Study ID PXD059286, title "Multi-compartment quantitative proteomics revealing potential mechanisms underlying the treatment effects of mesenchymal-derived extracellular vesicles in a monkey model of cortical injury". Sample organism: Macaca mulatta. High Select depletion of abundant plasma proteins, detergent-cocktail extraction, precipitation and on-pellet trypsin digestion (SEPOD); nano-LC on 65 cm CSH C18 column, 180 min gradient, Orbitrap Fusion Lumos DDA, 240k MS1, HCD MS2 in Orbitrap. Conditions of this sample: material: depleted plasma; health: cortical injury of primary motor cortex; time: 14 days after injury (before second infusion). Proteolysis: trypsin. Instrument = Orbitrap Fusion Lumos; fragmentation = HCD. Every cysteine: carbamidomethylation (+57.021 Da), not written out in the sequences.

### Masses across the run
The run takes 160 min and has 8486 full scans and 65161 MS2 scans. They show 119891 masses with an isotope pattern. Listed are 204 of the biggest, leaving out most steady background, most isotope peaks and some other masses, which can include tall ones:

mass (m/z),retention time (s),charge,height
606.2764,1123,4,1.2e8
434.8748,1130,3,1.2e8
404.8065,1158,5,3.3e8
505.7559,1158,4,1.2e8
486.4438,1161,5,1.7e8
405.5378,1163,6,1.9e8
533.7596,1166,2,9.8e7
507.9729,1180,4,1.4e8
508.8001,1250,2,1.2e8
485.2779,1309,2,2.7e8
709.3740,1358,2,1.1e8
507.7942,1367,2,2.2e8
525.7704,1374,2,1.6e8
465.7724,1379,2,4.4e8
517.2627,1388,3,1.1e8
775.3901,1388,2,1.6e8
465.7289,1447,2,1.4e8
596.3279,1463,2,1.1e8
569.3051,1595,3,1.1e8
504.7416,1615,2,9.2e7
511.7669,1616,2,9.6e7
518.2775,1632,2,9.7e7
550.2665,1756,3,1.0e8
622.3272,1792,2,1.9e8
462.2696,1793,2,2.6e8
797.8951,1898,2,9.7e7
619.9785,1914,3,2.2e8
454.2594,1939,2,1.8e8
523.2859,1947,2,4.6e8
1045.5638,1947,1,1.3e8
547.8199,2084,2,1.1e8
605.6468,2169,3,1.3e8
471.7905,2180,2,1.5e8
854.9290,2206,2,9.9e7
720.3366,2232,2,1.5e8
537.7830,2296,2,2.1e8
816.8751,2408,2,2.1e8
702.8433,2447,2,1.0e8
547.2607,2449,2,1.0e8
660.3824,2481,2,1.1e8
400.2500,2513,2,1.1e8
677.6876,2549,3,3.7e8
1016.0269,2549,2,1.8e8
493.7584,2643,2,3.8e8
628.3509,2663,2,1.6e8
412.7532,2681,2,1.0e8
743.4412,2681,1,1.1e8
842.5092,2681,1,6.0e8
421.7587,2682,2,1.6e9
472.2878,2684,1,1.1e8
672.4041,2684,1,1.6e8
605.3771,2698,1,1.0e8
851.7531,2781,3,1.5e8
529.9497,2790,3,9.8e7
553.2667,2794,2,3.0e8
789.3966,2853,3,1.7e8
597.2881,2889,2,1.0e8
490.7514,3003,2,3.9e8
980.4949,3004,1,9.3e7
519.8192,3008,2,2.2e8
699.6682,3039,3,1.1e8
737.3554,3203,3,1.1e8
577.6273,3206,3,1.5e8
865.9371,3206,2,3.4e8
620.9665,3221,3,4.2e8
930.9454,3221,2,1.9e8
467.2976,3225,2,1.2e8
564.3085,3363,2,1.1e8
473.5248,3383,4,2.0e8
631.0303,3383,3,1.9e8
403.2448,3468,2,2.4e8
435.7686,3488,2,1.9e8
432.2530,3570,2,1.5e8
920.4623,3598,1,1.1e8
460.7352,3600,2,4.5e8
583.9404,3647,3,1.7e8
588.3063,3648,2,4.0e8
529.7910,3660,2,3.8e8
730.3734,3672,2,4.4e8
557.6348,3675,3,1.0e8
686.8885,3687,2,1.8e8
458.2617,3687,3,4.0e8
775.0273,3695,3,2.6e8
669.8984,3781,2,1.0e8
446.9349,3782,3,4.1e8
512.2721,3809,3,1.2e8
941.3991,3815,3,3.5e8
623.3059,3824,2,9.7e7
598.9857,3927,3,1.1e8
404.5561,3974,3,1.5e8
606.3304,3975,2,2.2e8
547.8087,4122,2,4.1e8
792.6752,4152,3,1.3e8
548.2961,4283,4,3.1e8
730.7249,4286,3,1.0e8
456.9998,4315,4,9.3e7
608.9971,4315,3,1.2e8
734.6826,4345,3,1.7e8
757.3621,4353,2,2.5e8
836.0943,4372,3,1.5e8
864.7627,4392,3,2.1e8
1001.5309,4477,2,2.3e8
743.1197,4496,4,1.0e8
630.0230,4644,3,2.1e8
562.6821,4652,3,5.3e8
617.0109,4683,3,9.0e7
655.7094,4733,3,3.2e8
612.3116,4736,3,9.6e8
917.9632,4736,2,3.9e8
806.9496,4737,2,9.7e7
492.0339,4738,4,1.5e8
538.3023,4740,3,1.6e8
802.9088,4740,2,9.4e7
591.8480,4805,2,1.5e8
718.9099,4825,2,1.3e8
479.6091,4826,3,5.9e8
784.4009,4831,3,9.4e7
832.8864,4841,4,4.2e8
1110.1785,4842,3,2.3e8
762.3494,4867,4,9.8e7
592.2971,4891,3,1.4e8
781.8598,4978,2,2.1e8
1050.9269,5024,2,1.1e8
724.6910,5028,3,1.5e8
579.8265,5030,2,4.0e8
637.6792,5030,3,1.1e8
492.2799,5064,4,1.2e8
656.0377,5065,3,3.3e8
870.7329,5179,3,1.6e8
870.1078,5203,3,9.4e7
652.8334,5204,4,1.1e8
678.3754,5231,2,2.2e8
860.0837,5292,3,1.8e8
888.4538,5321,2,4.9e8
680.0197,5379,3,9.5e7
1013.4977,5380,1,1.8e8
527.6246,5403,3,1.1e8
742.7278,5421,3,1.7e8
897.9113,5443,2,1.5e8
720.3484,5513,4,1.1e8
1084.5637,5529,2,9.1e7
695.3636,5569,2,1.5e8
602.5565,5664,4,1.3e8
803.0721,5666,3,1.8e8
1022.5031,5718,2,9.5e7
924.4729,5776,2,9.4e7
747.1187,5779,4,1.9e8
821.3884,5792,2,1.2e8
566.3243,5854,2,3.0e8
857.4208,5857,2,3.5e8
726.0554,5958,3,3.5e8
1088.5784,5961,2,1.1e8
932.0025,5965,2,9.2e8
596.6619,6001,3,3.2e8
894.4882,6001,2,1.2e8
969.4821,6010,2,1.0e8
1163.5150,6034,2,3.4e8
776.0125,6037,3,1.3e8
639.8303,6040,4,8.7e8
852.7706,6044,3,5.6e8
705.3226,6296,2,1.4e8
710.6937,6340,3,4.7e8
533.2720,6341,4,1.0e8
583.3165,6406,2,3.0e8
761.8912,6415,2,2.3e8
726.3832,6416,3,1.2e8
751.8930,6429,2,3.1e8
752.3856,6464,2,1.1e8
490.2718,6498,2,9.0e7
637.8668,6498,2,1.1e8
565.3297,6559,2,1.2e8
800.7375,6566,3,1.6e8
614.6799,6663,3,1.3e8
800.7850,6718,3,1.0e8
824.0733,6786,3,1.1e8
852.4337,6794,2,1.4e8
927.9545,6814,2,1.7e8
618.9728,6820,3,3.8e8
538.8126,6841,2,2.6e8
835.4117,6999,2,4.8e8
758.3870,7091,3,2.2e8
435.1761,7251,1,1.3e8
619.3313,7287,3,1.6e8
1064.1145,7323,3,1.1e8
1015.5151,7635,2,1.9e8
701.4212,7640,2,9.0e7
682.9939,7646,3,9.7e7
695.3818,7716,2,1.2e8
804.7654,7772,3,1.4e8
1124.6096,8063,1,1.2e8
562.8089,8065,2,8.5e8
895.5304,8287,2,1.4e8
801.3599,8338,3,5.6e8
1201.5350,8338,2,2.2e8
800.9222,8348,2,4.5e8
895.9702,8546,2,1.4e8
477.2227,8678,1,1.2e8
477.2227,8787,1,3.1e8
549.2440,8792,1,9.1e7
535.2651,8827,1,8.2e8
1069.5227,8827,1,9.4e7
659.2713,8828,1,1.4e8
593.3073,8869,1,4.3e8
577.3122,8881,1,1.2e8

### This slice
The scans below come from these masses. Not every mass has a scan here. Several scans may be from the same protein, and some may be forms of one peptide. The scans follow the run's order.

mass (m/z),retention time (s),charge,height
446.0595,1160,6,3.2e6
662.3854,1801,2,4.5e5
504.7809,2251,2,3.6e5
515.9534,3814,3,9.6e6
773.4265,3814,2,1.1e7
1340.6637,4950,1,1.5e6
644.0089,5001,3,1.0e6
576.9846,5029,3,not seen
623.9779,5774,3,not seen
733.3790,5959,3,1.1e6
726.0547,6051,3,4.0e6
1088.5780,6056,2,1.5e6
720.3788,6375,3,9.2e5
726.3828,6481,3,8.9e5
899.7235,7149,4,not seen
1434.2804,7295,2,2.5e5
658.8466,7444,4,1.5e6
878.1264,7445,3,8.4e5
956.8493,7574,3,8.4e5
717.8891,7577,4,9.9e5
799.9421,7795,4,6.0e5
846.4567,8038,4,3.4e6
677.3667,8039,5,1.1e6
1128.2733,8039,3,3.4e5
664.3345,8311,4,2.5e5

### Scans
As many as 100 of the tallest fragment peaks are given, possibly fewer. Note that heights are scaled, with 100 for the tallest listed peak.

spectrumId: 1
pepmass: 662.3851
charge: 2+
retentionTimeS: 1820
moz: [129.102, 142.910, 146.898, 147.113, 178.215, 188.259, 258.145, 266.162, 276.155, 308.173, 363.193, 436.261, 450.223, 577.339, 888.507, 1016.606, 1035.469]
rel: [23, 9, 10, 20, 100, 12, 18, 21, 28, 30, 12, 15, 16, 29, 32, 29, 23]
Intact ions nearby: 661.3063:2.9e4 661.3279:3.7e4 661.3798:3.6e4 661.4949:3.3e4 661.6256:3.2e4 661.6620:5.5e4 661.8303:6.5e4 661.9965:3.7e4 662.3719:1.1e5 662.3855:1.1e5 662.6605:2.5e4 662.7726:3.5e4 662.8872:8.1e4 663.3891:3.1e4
Marked peaks: 147.113 = y1 +K, 276.155 = y2 +E, 888.507 = y8, 1016.606 = y9 +K, 577.339 = y10^2 +H, 308.173 = b3 +AVH, 436.261 = b4 +K, 129.102 = y1-H2O, 258.145 = y2-H2O, 266.162 = int. HK
Top candidate: AVHKAVLTIDEK
Confidence: fairly high
Source protein: Alpha-1-antitrypsin (SERPINA1, F6U0C8)

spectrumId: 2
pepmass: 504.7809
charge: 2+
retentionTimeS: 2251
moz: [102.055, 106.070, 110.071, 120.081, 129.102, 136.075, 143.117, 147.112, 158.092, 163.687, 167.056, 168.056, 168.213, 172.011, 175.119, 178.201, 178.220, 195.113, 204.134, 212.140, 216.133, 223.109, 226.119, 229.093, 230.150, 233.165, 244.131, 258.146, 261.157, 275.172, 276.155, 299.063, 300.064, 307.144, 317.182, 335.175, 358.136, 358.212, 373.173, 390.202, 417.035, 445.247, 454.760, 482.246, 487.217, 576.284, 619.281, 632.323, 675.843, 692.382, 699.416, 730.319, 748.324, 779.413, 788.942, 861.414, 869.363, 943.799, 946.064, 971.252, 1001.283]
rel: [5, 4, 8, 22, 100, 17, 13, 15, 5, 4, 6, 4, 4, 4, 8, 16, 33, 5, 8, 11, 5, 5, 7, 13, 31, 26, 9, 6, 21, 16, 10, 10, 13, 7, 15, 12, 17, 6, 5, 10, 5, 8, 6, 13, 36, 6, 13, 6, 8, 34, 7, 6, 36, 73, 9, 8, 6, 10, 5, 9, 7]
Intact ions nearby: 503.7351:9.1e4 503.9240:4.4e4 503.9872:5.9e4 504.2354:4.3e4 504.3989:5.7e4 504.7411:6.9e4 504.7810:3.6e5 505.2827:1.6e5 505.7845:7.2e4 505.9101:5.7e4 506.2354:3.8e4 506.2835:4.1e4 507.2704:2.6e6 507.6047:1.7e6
Marked peaks: 147.112 = y1 +K, 204.134 = y2 +G, 335.175 = y3 +M, 482.246 = y4 +F, 692.382 = y6 +PL, 779.413 = y7 +S, 230.150 = b2 +TK, 317.182 = b3 +S, 129.102 = y1-H2O, 445.247 = y8-H2O^2, 212.140 = b2-H2O, 358.212 = int. PLF, 120.081 = immonium F
Top candidate: TKSPLFMGK
Confidence: high
Source protein: Alpha-1-antitrypsin (SERPINA1, F6U0C8)

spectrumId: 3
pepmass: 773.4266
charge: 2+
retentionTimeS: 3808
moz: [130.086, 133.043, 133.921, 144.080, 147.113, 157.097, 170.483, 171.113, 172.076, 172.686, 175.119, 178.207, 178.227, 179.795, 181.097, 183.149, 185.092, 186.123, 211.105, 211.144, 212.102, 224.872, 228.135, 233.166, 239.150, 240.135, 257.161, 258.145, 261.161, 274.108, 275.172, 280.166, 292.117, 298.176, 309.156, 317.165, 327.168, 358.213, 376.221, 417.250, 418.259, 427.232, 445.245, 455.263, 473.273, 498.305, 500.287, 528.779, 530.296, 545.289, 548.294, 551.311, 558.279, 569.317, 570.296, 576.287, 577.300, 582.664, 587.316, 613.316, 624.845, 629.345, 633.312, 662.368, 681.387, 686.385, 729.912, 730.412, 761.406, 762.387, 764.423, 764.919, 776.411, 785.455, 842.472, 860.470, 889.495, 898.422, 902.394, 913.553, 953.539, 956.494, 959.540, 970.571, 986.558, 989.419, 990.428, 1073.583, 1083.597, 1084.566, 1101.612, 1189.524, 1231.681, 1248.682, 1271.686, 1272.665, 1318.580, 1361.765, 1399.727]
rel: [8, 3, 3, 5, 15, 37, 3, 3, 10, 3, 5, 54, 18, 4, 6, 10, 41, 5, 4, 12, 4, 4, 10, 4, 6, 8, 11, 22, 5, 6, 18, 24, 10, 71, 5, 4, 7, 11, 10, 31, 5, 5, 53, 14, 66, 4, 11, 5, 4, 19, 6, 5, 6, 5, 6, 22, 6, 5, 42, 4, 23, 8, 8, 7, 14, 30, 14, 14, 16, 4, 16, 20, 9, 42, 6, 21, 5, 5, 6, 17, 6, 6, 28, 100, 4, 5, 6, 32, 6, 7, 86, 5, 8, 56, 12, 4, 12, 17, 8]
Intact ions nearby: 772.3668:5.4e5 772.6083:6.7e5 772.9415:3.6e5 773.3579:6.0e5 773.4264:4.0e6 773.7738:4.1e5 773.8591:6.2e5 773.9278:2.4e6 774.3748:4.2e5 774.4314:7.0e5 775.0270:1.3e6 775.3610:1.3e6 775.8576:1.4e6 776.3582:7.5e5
Marked peaks: 147.113 = y1 +K, 275.172 = y2 +Q, 376.221 = y3 +T, 473.273 = y4 +P, 587.316 = y5 +N, 686.385 = y6 +V, 785.455 = y7 +V, 913.553 = y8 +K, 970.571 = y9 +G, 1101.612 = y10 +M, 551.311 = y10^2, 1248.682 = y11 +F, 624.845 = y11^2, 1361.765 = y12 +L, 681.387 = y12^2, 729.912 = y13^2 +P, 185.092 = b2 +SP, 298.176 = b3 +L, 445.245 = b4 +F, 576.287 = b5 +M, 633.312 = b6 +G, 761.406 = b7 +K, 860.470 = b8 +V, 959.540 = b9 +V, 1073.583 = b10 +N, 1271.686 = b12 +PT, 130.086 = y1-NH3, 257.161 = y2-H2O, 258.145 = y2-NH3, 358.213 = y3-H2O, 455.263 = y4-H2O, 570.296 = y5-NH3, 953.539 = y9-NH3, 1083.597 = y10-H2O, 280.166 = b3-H2O, 427.232 = b4-H2O, 558.279 = b5-H2O, 528.779 = b10-NH3^2, 157.097 = a2, 417.250 = a4, 548.294 = a5, 764.423 = parent-H2O^2, 764.919 = parent-NH3^2, 183.149 = int. PL-CO, 186.123 = int. GK, 211.144 = int. PL, 212.102 = int. NP, 233.166 = int. LF-CO, 261.161 = int. LF, 309.156 = int. PTQ-H2O, 317.165 = int. MGK, 327.168 = int. PTQ, 730.412 = y13^2 13C
Top candidate: SPLFMGKVVNPTQK
Confidence: high
Source protein: Alpha-1-antitrypsin (SERPINA1, F6U0C8)

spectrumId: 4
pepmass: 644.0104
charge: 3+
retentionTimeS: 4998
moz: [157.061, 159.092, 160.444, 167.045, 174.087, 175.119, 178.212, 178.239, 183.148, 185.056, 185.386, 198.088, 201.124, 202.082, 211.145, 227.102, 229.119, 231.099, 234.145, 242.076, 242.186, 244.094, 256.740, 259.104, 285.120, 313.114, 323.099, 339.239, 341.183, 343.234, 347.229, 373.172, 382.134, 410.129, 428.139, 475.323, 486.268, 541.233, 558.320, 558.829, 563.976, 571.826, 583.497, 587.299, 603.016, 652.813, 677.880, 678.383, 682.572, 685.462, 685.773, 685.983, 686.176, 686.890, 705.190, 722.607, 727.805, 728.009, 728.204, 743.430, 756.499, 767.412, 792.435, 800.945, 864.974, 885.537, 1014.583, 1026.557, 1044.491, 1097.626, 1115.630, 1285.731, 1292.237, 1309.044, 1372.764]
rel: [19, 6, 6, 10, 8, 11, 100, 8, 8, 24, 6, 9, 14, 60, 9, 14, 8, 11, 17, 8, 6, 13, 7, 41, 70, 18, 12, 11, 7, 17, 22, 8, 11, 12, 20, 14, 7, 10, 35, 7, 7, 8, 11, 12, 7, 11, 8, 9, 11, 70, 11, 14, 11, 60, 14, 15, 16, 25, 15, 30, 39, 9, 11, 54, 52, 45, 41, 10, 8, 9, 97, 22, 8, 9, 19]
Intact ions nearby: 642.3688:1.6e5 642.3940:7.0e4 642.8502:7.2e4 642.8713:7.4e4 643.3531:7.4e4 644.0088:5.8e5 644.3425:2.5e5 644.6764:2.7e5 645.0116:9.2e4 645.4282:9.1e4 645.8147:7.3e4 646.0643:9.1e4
Marked peaks: 234.145 = y2 +SK, 347.229 = y3 +L, 475.323 = y4 +K, 685.462 = y6 +PL, 343.234 = y6^2, 756.499 = y7 +A, 885.537 = y8 +E, 1014.583 = y9 +E, 1115.630 = y10 +T, 558.320 = y10^2, 1285.731 = y12 +GI, 1372.764 = y13 +S, 686.890 = y13^2, 743.430 = y14^2 +L, 800.945 = y15^2 +D, 864.974 = y17^2 +GA, 202.082 = b2 +SN, 259.104 = b3 +G, 1097.626 = y10-H2O, 677.880 = y13-H2O^2, 792.435 = y15-NH3^2, 185.056 = b2-NH3, 242.076 = b3-NH3, 313.114 = b4-NH3, 428.139 = b5-NH3, 174.087 = a2, 183.148 = int. PL-CO, 201.124 = int. LS, 211.145 = int. PL, 229.119 = int. DL, 231.099 = int. TE, 242.186 = int. LK, 244.094 = int. GAD, 339.239 = int. PLK, 373.172 = int. DLSG, 678.383 = y13-H2O^2 13C
Top candidate: SNGADLSGITEEAPLKLSK
Confidence: high
Source protein: Alpha-1-antitrypsin (SERPINA1, F6U0C8)

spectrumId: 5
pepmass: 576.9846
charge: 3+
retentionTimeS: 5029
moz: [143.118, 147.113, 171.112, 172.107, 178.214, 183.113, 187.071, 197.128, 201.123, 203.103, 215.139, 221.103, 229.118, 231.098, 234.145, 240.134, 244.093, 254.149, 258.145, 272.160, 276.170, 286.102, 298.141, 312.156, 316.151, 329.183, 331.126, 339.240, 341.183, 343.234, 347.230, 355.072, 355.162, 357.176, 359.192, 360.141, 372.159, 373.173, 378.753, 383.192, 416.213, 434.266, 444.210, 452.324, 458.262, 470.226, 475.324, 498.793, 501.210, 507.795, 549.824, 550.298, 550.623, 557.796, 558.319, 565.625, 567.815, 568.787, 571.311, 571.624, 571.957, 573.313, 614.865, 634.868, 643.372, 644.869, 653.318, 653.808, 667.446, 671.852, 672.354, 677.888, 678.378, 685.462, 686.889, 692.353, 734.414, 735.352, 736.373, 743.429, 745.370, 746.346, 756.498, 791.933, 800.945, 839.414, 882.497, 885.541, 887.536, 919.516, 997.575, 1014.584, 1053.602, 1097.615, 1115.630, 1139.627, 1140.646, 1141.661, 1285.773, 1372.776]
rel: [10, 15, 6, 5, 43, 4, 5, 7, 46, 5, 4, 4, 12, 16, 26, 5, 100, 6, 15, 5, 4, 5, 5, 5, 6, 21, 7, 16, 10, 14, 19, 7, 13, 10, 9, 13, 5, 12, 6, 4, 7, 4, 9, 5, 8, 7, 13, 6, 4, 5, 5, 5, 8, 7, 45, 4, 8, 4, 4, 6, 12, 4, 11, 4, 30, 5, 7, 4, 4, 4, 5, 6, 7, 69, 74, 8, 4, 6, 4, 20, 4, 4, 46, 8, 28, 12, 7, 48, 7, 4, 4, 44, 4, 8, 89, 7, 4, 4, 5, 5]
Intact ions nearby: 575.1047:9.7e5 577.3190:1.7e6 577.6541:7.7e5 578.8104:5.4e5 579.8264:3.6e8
Relative to scan 4, this peptide measures about 201.08 Da lighter. Shared peaks include scan 4's y8, y9, y10, y10^2, y13, y13^2, y14^2 and y15^2.
Marked peaks: 147.113 = y1 +K, 234.145 = y2 +S, 347.230 = y3 +L, 475.324 = y4 +K, 685.462 = y6 +PL, 343.234 = y6^2, 756.498 = y7 +A, 378.753 = y7^2, 885.541 = y8 +E, 1014.584 = y9 +E, 507.795 = y9^2, 1115.630 = y10 +T, 558.319 = y10^2, 614.865 = y11^2 +I, 643.372 = y12^2 +G, 1372.776 = y13 +S, 686.889 = y13^2, 743.429 = y14^2 +L, 800.945 = y15^2 +D, 244.093 = b3 +GAD, 357.176 = b4 +L, 444.210 = b5 +S, 667.446 = y6-H2O, 434.266 = y8-H2O^2, 498.793 = y9-H2O^2, 1097.615 = y10-H2O, 677.888 = y13-H2O^2, 678.378 = y13-NH3^2, 329.183 = a4, 416.213 = a5, 571.311 = parent-NH3^3, 143.118 = int. GI-CO, 171.112 = int. GI, 183.113 = int. LS-H2O, 187.071 = int. AD, 197.128 = int. IT-H2O, 201.123 = int. LS, 203.103 = int. TE-CO, 215.139 = int. IT, 229.118 = int. DL, 231.098 = int. TE, 240.134 = int. LSG-H2O, 254.149 = int. GIT-H2O, 258.145 = int. LSG, 272.160 = int. GIT, 298.141 = int. EAP, 316.151 = int. DLS, 339.240 = int. PLK, 359.192 = int. SGIT, 360.141 = int. TEE, 373.173 = int. DLSG, 452.324 = int. PLKL
Top candidate: GADLSGITEEAPLKLSK
Confidence: high
Source protein: Alpha-1-antitrypsin (SERPINA1, F6U0C8)

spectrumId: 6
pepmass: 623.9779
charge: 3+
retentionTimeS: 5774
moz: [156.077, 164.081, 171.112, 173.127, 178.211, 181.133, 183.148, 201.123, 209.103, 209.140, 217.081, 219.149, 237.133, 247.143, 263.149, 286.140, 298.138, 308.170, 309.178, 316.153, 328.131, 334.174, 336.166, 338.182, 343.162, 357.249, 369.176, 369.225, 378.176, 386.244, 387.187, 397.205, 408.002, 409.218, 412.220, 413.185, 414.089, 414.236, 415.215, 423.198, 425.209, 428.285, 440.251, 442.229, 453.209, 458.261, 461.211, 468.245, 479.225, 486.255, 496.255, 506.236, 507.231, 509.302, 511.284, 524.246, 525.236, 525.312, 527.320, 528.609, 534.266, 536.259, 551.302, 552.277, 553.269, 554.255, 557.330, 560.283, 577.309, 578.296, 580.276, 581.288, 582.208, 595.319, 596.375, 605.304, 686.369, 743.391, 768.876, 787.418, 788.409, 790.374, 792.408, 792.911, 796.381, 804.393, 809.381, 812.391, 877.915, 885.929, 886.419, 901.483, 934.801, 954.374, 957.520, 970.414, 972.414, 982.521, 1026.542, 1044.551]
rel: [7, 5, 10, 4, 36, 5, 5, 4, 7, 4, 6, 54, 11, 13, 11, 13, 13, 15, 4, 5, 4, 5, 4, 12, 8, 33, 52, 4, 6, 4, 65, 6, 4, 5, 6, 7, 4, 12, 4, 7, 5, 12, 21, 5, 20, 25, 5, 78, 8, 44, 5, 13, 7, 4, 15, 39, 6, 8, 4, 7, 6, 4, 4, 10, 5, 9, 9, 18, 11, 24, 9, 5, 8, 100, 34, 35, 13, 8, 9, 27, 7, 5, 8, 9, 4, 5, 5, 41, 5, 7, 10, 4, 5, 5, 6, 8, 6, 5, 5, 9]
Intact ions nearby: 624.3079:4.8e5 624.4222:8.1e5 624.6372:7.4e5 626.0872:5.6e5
Marked peaks: 357.249 = y3 +PLK, 428.285 = y4 +A, 557.330 = y5 +E, 686.369 = y6 +E, 787.418 = y7 +T, 957.520 = y9 +GI, 1044.551 = y10 +S, 768.876 = y15^2, 812.391 = y16^2 +S, 885.929 = y17^2 +F, 247.143 = b2 +VF, 334.174 = b3 +S, 970.414 = b10, 1026.542 = y10-H2O, 219.149 = a2
Top candidate: VFSNGADLSGITEEAPLK with a sodium ion in place of a proton (+21.982 Da); the site is not settled
Confidence: fairly high
Source protein: Alpha-1-antitrypsin (SERPINA1, F6U0C8)

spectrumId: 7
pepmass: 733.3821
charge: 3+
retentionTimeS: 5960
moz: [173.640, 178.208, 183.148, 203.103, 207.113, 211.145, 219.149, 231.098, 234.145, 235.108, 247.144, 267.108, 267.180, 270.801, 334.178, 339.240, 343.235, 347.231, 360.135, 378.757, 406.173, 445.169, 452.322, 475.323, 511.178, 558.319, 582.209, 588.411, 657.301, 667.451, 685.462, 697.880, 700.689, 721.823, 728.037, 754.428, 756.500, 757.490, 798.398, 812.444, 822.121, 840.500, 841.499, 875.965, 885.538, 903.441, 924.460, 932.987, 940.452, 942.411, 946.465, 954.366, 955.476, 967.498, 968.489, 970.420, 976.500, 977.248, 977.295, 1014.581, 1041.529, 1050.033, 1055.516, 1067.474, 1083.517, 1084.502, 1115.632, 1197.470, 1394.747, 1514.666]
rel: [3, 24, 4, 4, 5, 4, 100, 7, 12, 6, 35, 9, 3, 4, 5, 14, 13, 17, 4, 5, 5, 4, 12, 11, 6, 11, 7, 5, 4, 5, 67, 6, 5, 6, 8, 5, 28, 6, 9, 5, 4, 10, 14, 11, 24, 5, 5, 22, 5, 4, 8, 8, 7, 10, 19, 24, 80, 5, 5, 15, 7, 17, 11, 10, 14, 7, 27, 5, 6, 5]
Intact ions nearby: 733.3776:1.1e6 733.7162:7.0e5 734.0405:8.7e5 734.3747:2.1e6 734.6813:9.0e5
Marked peaks: no ion series assigned
Top candidate: no confident match

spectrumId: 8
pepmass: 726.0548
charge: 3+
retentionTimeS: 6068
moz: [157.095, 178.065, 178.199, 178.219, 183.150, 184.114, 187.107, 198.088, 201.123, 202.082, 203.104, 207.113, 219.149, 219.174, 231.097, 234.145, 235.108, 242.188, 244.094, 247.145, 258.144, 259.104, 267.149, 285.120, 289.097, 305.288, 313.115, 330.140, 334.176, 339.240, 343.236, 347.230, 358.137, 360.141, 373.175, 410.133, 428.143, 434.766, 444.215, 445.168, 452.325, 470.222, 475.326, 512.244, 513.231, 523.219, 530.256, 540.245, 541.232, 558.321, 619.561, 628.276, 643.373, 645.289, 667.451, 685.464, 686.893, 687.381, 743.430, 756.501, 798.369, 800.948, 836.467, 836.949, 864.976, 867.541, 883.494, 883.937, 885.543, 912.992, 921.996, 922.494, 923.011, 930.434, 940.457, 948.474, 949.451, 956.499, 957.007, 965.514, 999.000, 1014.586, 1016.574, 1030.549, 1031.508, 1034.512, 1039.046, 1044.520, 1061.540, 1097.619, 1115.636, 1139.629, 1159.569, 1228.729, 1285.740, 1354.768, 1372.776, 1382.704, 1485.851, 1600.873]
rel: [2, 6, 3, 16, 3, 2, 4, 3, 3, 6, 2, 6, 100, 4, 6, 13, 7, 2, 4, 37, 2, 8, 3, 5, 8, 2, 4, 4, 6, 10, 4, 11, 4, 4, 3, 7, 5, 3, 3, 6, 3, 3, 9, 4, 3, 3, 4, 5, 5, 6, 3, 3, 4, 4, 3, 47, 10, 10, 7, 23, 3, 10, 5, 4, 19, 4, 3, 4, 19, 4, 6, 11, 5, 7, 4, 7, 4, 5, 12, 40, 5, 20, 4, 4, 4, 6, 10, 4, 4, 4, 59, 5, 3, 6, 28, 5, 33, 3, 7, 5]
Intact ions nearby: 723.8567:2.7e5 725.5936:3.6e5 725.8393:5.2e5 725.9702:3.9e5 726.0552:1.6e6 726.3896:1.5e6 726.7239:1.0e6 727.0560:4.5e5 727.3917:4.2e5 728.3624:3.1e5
Compared with scan 4, the neutral mass is about 246.13 Da heavier. Shared peaks include scan 4's y10, y10^2, y12, y13, y13^2, y14^2, y15^2 and y17^2.
Marked peaks: 234.145 = y2 +SK, 347.230 = y3 +L, 475.326 = y4 +K, 685.464 = y6 +PL, 343.236 = y6^2, 756.501 = y7 +A, 885.543 = y8 +E, 1014.586 = y9 +E, 1115.636 = y10 +T, 558.321 = y10^2, 1228.729 = y11 +I, 1285.740 = y12 +G, 643.373 = y12^2, 1372.776 = y13 +S, 686.893 = y13^2, 1485.851 = y14 +L, 743.430 = y14^2, 1600.873 = y15 +D, 800.948 = y15^2, 836.467 = y16^2 +A, 864.976 = y17^2 +G, 921.996 = y18^2 +N, 965.514 = y19^2 +S, 1039.046 = y20^2 +F, 247.145 = b2 +VF, 334.176 = b3 +S, 1061.540 = b11, 667.451 = y6-H2O, 867.541 = y8-H2O, 434.766 = y8-NH3^2, 1097.619 = y10-H2O, 1354.768 = y13-H2O, 912.992 = y18-H2O^2, 956.499 = y19-H2O^2, 957.007 = y19-NH3^2, 930.434 = b10-H2O, 219.149 = a2, 201.123 = int. LS, 202.082 = int. SN, 203.104 = int. TE-CO, 207.113 = int. FS-CO, 231.097 = int. TE, 235.108 = int. FS, 242.188 = int. LK, 244.094 = int. GAD, 258.144 = int. LSG, 259.104 = int. SNG, 330.140 = int. SNGA, 339.240 = int. PLK, 358.137 = int. NGAD, 360.141 = int. TEE, 373.175 = int. DLSG, 452.325 = int. PLKL, 922.494 = y18^2 13C
Top candidate: VFSNGADLSGITEEAPLKLSK
Confidence: high
Source protein: Alpha-1-antitrypsin (SERPINA1, F6U0C8)

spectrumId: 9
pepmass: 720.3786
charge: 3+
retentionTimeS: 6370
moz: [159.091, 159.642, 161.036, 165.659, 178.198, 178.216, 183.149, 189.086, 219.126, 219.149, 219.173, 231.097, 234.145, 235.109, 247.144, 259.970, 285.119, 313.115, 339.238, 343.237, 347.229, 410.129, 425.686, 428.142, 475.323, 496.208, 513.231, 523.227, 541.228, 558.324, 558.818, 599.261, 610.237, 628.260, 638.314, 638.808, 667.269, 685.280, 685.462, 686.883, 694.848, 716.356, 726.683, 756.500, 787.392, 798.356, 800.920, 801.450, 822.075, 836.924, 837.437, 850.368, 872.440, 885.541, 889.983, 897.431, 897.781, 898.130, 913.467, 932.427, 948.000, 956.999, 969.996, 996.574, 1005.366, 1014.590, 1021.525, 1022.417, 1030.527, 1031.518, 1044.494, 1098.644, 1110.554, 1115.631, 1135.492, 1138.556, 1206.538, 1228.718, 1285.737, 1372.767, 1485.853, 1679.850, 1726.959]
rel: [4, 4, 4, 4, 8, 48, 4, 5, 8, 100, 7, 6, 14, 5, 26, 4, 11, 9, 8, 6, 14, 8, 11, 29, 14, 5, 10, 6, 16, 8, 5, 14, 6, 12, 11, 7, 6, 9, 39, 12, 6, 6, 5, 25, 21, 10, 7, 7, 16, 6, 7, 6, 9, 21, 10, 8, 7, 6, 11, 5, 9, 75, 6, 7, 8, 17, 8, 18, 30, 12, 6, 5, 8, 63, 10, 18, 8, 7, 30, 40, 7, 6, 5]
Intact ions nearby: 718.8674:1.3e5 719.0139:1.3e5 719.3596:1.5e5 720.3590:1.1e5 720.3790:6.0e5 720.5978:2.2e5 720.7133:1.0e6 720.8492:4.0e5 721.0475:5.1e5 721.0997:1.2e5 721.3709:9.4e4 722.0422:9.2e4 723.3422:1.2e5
Against scan 8, the neutral mass is about 17.03 Da lighter. The peaks in common include that scan's y9, y10, y10^2, y11, y12, y13, y13^2 and y14. Shifted by that mass, divided by the ion's charge: that scan's b11 to 1044.494, y19^2 to 956.999, y20^2 to 1030.527.
Marked peaks: 234.145 = y2 +SK, 347.229 = y3 +L, 475.323 = y4 +K, 685.462 = y6 +PL, 343.237 = y6^2, 756.500 = y7 +A, 885.541 = y8 +E, 1014.590 = y9 +E, 1115.631 = y10 +T, 558.324 = y10^2, 1228.718 = y11 +I, 1285.737 = y12 +G, 1372.767 = y13 +S, 686.883 = y13^2, 1485.853 = y14 +L, 956.999 = y19^2, 1030.527 = y20^2 +F, 247.144 = b2 +VF, 1044.494 = b11, 996.574 = y9-H2O, 948.000 = y19-H2O^2, 1021.525 = y20-H2O^2, 219.149 = a2, 231.097 = int. TE, 235.109 = int. FS, 313.115 = int. SN(-17.03)GA, 339.238 = int. PLK
Top candidate: VFSN(-17.03)GADLSGITEEAPLKLSK
Confidence: medium
Source protein: Alpha-1-antitrypsin (SERPINA1, F6U0C8), if the peptide is right

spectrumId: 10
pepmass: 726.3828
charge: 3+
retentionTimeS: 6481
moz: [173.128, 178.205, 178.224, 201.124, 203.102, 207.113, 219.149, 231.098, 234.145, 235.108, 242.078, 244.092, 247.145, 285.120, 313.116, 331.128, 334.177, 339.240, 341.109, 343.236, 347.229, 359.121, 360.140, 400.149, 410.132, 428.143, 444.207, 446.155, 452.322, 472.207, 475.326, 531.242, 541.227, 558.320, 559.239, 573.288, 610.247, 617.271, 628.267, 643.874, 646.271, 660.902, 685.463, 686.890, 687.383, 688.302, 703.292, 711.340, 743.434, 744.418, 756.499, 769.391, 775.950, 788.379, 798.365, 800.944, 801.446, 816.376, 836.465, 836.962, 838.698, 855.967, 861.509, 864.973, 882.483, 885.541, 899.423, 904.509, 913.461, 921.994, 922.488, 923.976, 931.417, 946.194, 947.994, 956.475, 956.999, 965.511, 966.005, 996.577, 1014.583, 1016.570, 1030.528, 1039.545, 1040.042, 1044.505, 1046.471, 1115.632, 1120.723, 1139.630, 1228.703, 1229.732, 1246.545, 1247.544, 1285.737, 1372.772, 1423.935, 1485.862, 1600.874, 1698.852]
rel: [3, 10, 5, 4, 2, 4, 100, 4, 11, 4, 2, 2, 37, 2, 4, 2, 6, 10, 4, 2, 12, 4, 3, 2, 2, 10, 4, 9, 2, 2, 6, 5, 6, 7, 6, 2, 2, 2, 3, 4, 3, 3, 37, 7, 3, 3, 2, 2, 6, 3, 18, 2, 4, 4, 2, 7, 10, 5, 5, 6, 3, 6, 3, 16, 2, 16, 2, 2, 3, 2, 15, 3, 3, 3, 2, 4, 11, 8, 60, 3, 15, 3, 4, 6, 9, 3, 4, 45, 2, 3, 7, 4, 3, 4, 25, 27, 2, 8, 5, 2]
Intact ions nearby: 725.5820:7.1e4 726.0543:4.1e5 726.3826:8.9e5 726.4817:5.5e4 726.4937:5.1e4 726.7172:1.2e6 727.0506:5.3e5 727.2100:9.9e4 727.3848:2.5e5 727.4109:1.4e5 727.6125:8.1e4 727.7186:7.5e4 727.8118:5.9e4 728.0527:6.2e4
Relative to scan 8, the neutral mass is about 0.98 Da heavier. The peaks in common include that scan's y13, y13^2, y14, y14^2, y15, y15^2, y16^2 and y17^2. Shifted by that mass, divided by the ion's charge: scan 8's y18^2 to 922.488, y19^2 to 966.005, y20^2 to 1039.545.
Marked peaks: 234.145 = y2 +SK, 347.229 = y3 +L, 475.326 = y4 +K, 685.463 = y6 +PL, 343.236 = y6^2, 756.499 = y7 +A, 885.541 = y8 +E, 1014.583 = y9 +E, 1115.632 = y10 +T, 558.320 = y10^2, 1285.737 = y12 +GI, 1372.772 = y13 +S, 686.890 = y13^2, 1485.862 = y14 +L, 743.434 = y14^2, 1600.874 = y15 +D, 800.944 = y15^2, 836.465 = y16^2 +A, 864.973 = y17^2 +G, 922.488 = y18^2 +N(+0.98), 966.005 = y19^2 +S, 1039.545 = y20^2 +F, 247.145 = b2 +VF, 334.177 = b3 +S, 996.577 = y9-H2O, 855.967 = y17-H2O^2, 956.999 = y19-H2O^2, 1030.528 = y20-H2O^2, 931.417 = b10-H2O, 1044.505 = b11-H2O, 219.149 = a2, 173.128 = int. LS-CO, 201.124 = int. LS, 203.102 = int. TE-CO, 207.113 = int. FS-CO, 231.098 = int. TE, 235.108 = int. FS, 244.092 = int. N(+0.98)GA, 331.128 = int. SN(+0.98)GA, 339.240 = int. PLK, 359.121 = int. N(+0.98)GAD, 360.140 = int. TEE, 452.322 = int. PLKL, 801.446 = y15^2 13C, 836.962 = y16^2 13C, 1040.042 = y20^2 13C
Top candidate: VFSN(+0.98)GADLSGITEEAPLKLSK
Confidence: high
Source protein: Alpha-1-antitrypsin (SERPINA1, F6U0C8)

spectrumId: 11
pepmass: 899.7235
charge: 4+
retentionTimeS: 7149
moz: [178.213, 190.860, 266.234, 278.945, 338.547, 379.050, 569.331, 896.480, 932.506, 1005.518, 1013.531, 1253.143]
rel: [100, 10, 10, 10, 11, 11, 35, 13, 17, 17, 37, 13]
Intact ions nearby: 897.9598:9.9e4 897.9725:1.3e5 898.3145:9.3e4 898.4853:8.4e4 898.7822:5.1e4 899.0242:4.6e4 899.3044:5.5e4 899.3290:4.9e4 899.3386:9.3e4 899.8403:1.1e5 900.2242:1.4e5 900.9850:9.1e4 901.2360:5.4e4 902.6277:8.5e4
Marked peaks: 569.331 = y5, 1013.531 = y9, 896.480 = b18^2, 1005.518 = b20^2 +AM(+15.99)
Top candidate: AVHKAVLTIDEKGTEAAGAM(+15.99)FLEAIPM(+15.99)SIPPEVK
Confidence: low
Source protein: Alpha-1-antitrypsin (SERPINA1, F6U0C8), if the peptide is right

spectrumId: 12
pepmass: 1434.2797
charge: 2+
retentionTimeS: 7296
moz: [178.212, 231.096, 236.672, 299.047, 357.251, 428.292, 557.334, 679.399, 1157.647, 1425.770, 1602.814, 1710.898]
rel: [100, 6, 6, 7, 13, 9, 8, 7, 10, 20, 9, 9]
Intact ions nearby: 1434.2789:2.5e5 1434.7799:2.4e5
Compared with scan 6, this peptide measures about 997.63 Da heavier. Shared peaks include scan 6's y3, y4 and y5.
Marked peaks: 357.251 = y3 +PLK, 428.292 = y4 +A, 557.334 = y5 +E, 1157.647 = y11, 1425.770 = parent-NH3^2
Top candidate: TVLGHLGITKVFSNGADLSGITEEAPLK
Confidence: low
Source protein: Alpha-1-antitrypsin (SERPINA1, F6U0C8), if the peptide is right

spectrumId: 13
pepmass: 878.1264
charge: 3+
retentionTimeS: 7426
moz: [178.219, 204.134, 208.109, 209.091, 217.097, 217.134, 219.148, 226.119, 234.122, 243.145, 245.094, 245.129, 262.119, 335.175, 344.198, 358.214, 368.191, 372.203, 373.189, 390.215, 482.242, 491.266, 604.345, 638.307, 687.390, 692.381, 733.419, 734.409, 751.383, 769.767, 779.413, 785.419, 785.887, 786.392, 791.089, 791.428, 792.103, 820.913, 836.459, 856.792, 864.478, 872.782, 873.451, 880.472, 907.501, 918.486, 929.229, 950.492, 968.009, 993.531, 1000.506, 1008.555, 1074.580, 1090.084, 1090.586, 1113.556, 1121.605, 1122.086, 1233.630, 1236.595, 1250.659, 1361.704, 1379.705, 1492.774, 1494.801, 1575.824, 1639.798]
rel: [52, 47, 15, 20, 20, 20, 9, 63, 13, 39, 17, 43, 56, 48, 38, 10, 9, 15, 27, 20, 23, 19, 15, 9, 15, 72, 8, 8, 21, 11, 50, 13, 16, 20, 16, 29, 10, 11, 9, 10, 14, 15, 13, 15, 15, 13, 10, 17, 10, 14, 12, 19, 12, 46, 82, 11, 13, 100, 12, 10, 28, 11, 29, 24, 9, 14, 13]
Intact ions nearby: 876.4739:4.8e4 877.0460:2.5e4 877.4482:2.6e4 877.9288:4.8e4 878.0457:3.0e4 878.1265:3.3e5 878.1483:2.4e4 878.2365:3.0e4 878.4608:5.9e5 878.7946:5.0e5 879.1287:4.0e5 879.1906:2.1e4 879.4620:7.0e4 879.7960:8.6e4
Relative to scan 2, this peptide measures about 1623.81 Da heavier. The peaks in common include scan 2's y2, y3, y4, y6 and y7.
Marked peaks: 204.134 = y2 +GK, 335.175 = y3 +M, 482.242 = y4 +F, 692.381 = y6 +PL, 779.413 = y7 +S, 907.501 = y8 +K, 1008.555 = y9 +T, 1250.659 = y11 +QN, 1379.705 = y12 +E, 1492.774 = y13 +I, 950.492 = y16^2 +FLM(+15.99), 1122.086 = y19^2 +PFV, 791.089 = y20^3 +K, 262.119 = b2 +FN, 390.215 = b3 +K, 880.472 = b7, 1233.630 = y11-NH3, 1575.824 = y14-CH4SO, 1090.084 = y19-CH4SO^2, 245.094 = b2-NH3, 372.203 = b3-H2O, 373.189 = b3-NH3, 918.486 = b15-H2O^2, 234.122 = a2, 856.792 = parent-CH4SO^3, 217.134 = int. PF-CO, 243.145 = int. NK, 245.129 = int. PF, 344.198 = int. PFV, 358.214 = int. PLF, 491.266 = int. PFVF, 751.383 = int. PFVFLM(+15.99), 791.428 = y20^3 13C, 1090.586 = y19-CH4SO^2 13C
Top candidate: FNKPFVFLM(+15.99)IEQNTKSPLFMGK
Confidence: high
Source protein: Alpha-1-antitrypsin (SERPINA1, F6U0C8)

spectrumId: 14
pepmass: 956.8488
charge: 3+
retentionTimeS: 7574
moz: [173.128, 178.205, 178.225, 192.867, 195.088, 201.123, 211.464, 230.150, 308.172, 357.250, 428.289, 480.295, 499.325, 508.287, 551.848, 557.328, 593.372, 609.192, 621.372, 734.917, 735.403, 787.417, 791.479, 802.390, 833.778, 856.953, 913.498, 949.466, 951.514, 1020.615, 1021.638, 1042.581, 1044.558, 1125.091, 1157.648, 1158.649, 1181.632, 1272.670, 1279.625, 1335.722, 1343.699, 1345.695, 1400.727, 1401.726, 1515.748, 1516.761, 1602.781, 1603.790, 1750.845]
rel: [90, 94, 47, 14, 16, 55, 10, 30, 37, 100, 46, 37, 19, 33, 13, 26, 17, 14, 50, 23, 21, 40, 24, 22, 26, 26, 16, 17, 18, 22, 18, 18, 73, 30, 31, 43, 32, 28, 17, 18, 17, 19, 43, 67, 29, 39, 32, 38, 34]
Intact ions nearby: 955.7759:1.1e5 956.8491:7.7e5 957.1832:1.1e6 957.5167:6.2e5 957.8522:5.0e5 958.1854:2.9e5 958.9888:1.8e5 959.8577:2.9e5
Against scan 6, the neutral mass is about 998.61 Da heavier. The peaks in common include that scan's y3, y4, y5, y7 and y10.
Marked peaks: 357.250 = y3 +PLK, 428.289 = y4 +A, 557.328 = y5 +E, 787.417 = y7 +TE, 1044.558 = y10 +SGI, 1157.648 = y11 +L, 1272.670 = y12 +D, 1343.699 = y13 +A, 1400.727 = y14 +G, 1515.748 = y15 +N(+0.98), 1602.781 = y16 +S, 201.123 = b2 +TV, 508.287 = b5 +LGH, 621.372 = b6 +L, 791.479 = b8 +GI, 1020.615 = b10 +TK, 734.917 = b14^2, 173.128 = a2, 480.295 = a5, 593.372 = a6, 195.088 = int. GH, 230.150 = int. TK, 308.172 = int. LGH, 1158.649 = y11 13C, 1401.726 = y14 13C, 1516.761 = y15 13C, 1603.790 = y16 13C
Top candidate: TVLGHLGITKVFSN(+0.98)GADLSGITEEAPLK
Confidence: high
Source protein: Alpha-1-antitrypsin (SERPINA1, F6U0C8)

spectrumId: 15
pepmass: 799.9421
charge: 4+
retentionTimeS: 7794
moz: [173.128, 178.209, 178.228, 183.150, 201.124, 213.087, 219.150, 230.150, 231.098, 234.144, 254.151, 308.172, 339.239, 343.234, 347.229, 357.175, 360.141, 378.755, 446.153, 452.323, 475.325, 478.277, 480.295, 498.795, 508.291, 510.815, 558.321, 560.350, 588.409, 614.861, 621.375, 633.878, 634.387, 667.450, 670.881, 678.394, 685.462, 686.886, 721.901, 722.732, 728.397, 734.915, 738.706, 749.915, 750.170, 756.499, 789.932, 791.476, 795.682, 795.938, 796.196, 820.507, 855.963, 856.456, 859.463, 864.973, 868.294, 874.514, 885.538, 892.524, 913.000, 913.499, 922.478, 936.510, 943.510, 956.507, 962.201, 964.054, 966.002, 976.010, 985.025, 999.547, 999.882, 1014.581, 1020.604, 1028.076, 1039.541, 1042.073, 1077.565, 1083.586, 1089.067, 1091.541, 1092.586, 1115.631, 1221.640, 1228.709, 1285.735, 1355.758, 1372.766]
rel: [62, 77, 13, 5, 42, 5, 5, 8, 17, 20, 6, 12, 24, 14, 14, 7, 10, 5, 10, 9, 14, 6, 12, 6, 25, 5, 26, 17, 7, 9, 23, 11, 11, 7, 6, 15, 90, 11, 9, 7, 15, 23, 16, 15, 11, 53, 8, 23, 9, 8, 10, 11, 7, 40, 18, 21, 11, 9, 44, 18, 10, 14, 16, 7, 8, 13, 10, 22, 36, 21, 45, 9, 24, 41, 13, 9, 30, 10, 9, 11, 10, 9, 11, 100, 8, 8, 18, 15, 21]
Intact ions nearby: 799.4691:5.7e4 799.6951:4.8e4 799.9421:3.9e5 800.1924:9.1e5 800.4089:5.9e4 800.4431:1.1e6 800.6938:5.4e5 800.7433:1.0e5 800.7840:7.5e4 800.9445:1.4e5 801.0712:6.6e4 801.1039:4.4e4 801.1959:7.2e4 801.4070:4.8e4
Compared with scan 14, the neutral mass is about 328.21 Da heavier. Shared peaks include scan 14's b2, b5, b6, b8 and b14^2. Moved by the same mass: scan 14's y3 to 685.462 (y6 here), y4 to 756.499 (y7 here), y5 to 885.538 (y8 here), y7 to 1115.631 (y10 here), y10 to 1372.766 (y13 here).
Marked peaks: 234.144 = y2 +SK, 347.229 = y3 +L, 475.325 = y4 +K, 588.409 = y5 +L, 685.462 = y6 +P, 343.234 = y6^2, 756.499 = y7 +A, 378.755 = y7^2, 885.538 = y8 +E, 1014.581 = y9 +E, 1115.631 = y10 +T, 558.321 = y10^2, 1228.709 = y11 +I, 614.861 = y11^2, 1285.735 = y12 +G, 1372.766 = y13 +S, 686.886 = y13^2, 864.973 = y17^2, 922.478 = y18^2 +N(+0.98), 966.002 = y19^2 +S, 1039.541 = y20^2 +F, 1089.067 = y21^2 +V, 859.463 = y25^3, 999.547 = y29^3, 749.915 = y29^4, 201.124 = b2 +TV, 508.291 = b5 +LGH, 621.375 = b6 +L, 678.394 = b7 +G, 791.476 = b8 +I, 892.524 = b9 +T, 510.815 = b10^2 +K, 560.350 = b11^2 +V, 633.878 = b12^2 +F, 734.915 = b14^2 +SN(+0.98), 856.456 = b17^2 +GAD, 913.000 = b18^2 +L, 956.507 = b19^2 +S, 985.025 = b20^2 +G, 728.397 = b22^3 +IT, 667.450 = y6-H2O, 498.795 = y9-H2O^2, 1355.758 = y13-NH3, 855.963 = y17-H2O^2, 874.514 = b9-H2O, 789.932 = b16-H2O^2, 976.010 = b20-H2O^2, 1083.586 = b22-NH3^2, 173.128 = a2, 480.295 = a5, 795.682 = parent-NH3^4, 213.087 = int. TE-H2O, 230.150 = int. TK, 231.098 = int. TE, 308.172 = int. LGH, 339.239 = int. PLK, 357.175 = int. GADL, 360.141 = int. TEE, 452.323 = int. PLKL, 750.170 = y29^4 13C, 795.938 = parent-NH3^4 13C, 796.196 = parent-NH3^4 13C2, 913.499 = b18^2 13C, 999.882 = y29^3 13C
Top candidate: TVLGHLGITKVFSN(+0.98)GADLSGITEEAPLKLSK
Confidence: high
Source protein: Alpha-1-antitrypsin (SERPINA1, F6U0C8)

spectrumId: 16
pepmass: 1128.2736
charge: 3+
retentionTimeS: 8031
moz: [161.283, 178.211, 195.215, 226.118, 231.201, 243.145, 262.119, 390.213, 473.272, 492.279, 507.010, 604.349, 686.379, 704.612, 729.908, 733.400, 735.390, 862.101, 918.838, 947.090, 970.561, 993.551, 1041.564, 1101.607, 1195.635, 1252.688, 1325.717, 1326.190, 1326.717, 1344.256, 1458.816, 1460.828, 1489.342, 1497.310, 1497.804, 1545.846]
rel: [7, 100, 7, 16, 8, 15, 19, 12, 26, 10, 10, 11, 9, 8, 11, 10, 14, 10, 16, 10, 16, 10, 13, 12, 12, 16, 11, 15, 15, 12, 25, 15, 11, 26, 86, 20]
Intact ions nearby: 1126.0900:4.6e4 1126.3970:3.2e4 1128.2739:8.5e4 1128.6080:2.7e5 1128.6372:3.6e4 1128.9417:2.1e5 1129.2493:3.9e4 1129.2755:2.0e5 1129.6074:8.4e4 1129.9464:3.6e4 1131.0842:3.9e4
Relative to scan 3, this peptide measures about 1836.96 Da heavier. Recurring here: scan 3's y4, y6, y9, y10 and y13^2.
Marked peaks: 473.272 = y4, 686.379 = y6 +VN, 970.561 = y9 +GKV, 1101.607 = y10 +M, 1458.816 = y13 +PLF, 729.908 = y13^2, 1545.846 = y14 +S, 1195.635 = y21^2, 1325.717 = y23^2 +FL, 1497.310 = y26^2 +PFV, 262.119 = b2 +FN, 390.213 = b3 +K, 733.400 = b6 +PFV, 993.551 = b8 +FL, 604.349 = int. PFVFL, 735.390 = int. PFVFLM, 1497.804 = y26^2 13C
Top candidate: FNKPFVFLMIEQNTKSPLFMGKVVNPTQK
Confidence: fairly high
Source protein: Alpha-1-antitrypsin (SERPINA1, F6U0C8)

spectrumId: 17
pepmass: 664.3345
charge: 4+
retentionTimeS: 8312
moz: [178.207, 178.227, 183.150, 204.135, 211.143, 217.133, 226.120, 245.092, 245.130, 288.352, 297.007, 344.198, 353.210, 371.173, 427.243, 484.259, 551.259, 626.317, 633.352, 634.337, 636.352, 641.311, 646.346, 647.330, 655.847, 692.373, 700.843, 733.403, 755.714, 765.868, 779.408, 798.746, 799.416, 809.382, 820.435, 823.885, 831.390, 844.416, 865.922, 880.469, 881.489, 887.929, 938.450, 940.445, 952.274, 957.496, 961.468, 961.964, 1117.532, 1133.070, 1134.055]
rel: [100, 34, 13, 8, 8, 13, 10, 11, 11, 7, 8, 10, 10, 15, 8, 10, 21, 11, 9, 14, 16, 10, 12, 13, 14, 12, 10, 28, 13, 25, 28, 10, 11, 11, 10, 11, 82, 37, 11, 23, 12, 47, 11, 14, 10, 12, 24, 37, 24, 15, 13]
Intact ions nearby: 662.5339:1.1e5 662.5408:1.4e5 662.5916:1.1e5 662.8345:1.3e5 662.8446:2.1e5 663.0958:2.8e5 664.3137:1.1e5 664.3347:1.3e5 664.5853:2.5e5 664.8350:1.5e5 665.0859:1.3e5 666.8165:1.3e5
Marked peaks: 204.135 = y2 +GK, 692.373 = y6, 779.408 = y7 +S, 765.868 = y13^2, 831.390 = y14^2 +M, 887.929 = y15^2 +L, 961.468 = y16^2 +F, 641.311 = y16^3, 1133.070 = y19^2 +PFV, 755.714 = y19^3, 634.337 = b5, 733.403 = b6 +V, 880.469 = b7 +F, 823.885 = b13^2, 938.450 = b15^2 +TK, 245.092 = b2-NH3, 344.198 = int. PFV, 961.964 = y16^2 13C
Top candidate: FNKPFVFLMIEQNTKSPLFMGK with a calcium ion in place of two protons (+37.947 Da) (unlocalised)
Confidence: low
Source protein: Alpha-1-antitrypsin (SERPINA1, F6U0C8), if the peptide is right

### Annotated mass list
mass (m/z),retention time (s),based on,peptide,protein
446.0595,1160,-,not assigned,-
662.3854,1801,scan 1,AVHKAVLTIDEK,SERPINA1
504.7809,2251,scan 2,TKSPLFMGK,SERPINA1
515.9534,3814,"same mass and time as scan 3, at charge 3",SPLFMGKVVNPTQK,SERPINA1
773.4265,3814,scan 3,SPLFMGKVVNPTQK,SERPINA1
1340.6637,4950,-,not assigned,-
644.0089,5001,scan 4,SNGADLSGITEEAPLKLSK,SERPINA1
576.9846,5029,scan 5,GADLSGITEEAPLKLSK,SERPINA1
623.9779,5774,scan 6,"VFSNGADLSGITEEAPLK and a sodium ion in place of a proton (+21.982 Da), position not fixed by the fragments",SERPINA1
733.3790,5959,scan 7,not assigned,-
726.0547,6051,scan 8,VFSNGADLSGITEEAPLKLSK,SERPINA1
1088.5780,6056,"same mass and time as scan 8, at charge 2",VFSNGADLSGITEEAPLKLSK,SERPINA1
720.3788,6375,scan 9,VFSN(-17.03)GADLSGITEEAPLKLSK (uncertain),"SERPINA1, if the peptide is right"
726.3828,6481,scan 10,VFSN(+0.98)GADLSGITEEAPLKLSK,SERPINA1
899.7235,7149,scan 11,AVHKAVLTIDEKGTEAAGAM(+15.99)FLEAIPM(+15.99)SIPPEVK (uncertain),"SERPINA1, if the peptide is right"
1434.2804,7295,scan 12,TVLGHLGITKVFSNGADLSGITEEAPLK (uncertain),"SERPINA1, if the peptide is right"
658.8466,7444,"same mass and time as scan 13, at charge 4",FNKPFVFLM(+15.99)IEQNTKSPLFMGK,SERPINA1
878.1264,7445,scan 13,FNKPFVFLM(+15.99)IEQNTKSPLFMGK,SERPINA1
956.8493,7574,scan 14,TVLGHLGITKVFSN(+0.98)GADLSGITEEAPLK,SERPINA1
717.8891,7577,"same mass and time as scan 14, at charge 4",TVLGHLGITKVFSN(+0.98)GADLSGITEEAPLK,SERPINA1
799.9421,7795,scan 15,TVLGHLGITKVFSN(+0.98)GADLSGITEEAPLKLSK,SERPINA1
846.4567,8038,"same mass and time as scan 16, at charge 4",FNKPFVFLMIEQNTKSPLFMGKVVNPTQK,SERPINA1
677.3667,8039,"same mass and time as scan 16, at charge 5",FNKPFVFLMIEQNTKSPLFMGKVVNPTQK,SERPINA1
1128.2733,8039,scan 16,FNKPFVFLMIEQNTKSPLFMGKVVNPTQK,SERPINA1
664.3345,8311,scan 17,FNKPFVFLMIEQNTKSPLFMGK with a calcium ion in place of two protons (+37.947 Da) (unlocalised) (only a guess),"SERPINA1, if the peptide is right"

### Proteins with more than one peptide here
- Scans 1, 2, 3, 4, 5, 6, 8, 10, 13, 14, 15 and 16: 11 peptides of Alpha-1-antitrypsin (SERPINA1, F6U0C8). These scans cover residues 365-407 and 430-458 of its 458 residues. Scans 9, 11, 12 and 17 may belong here too.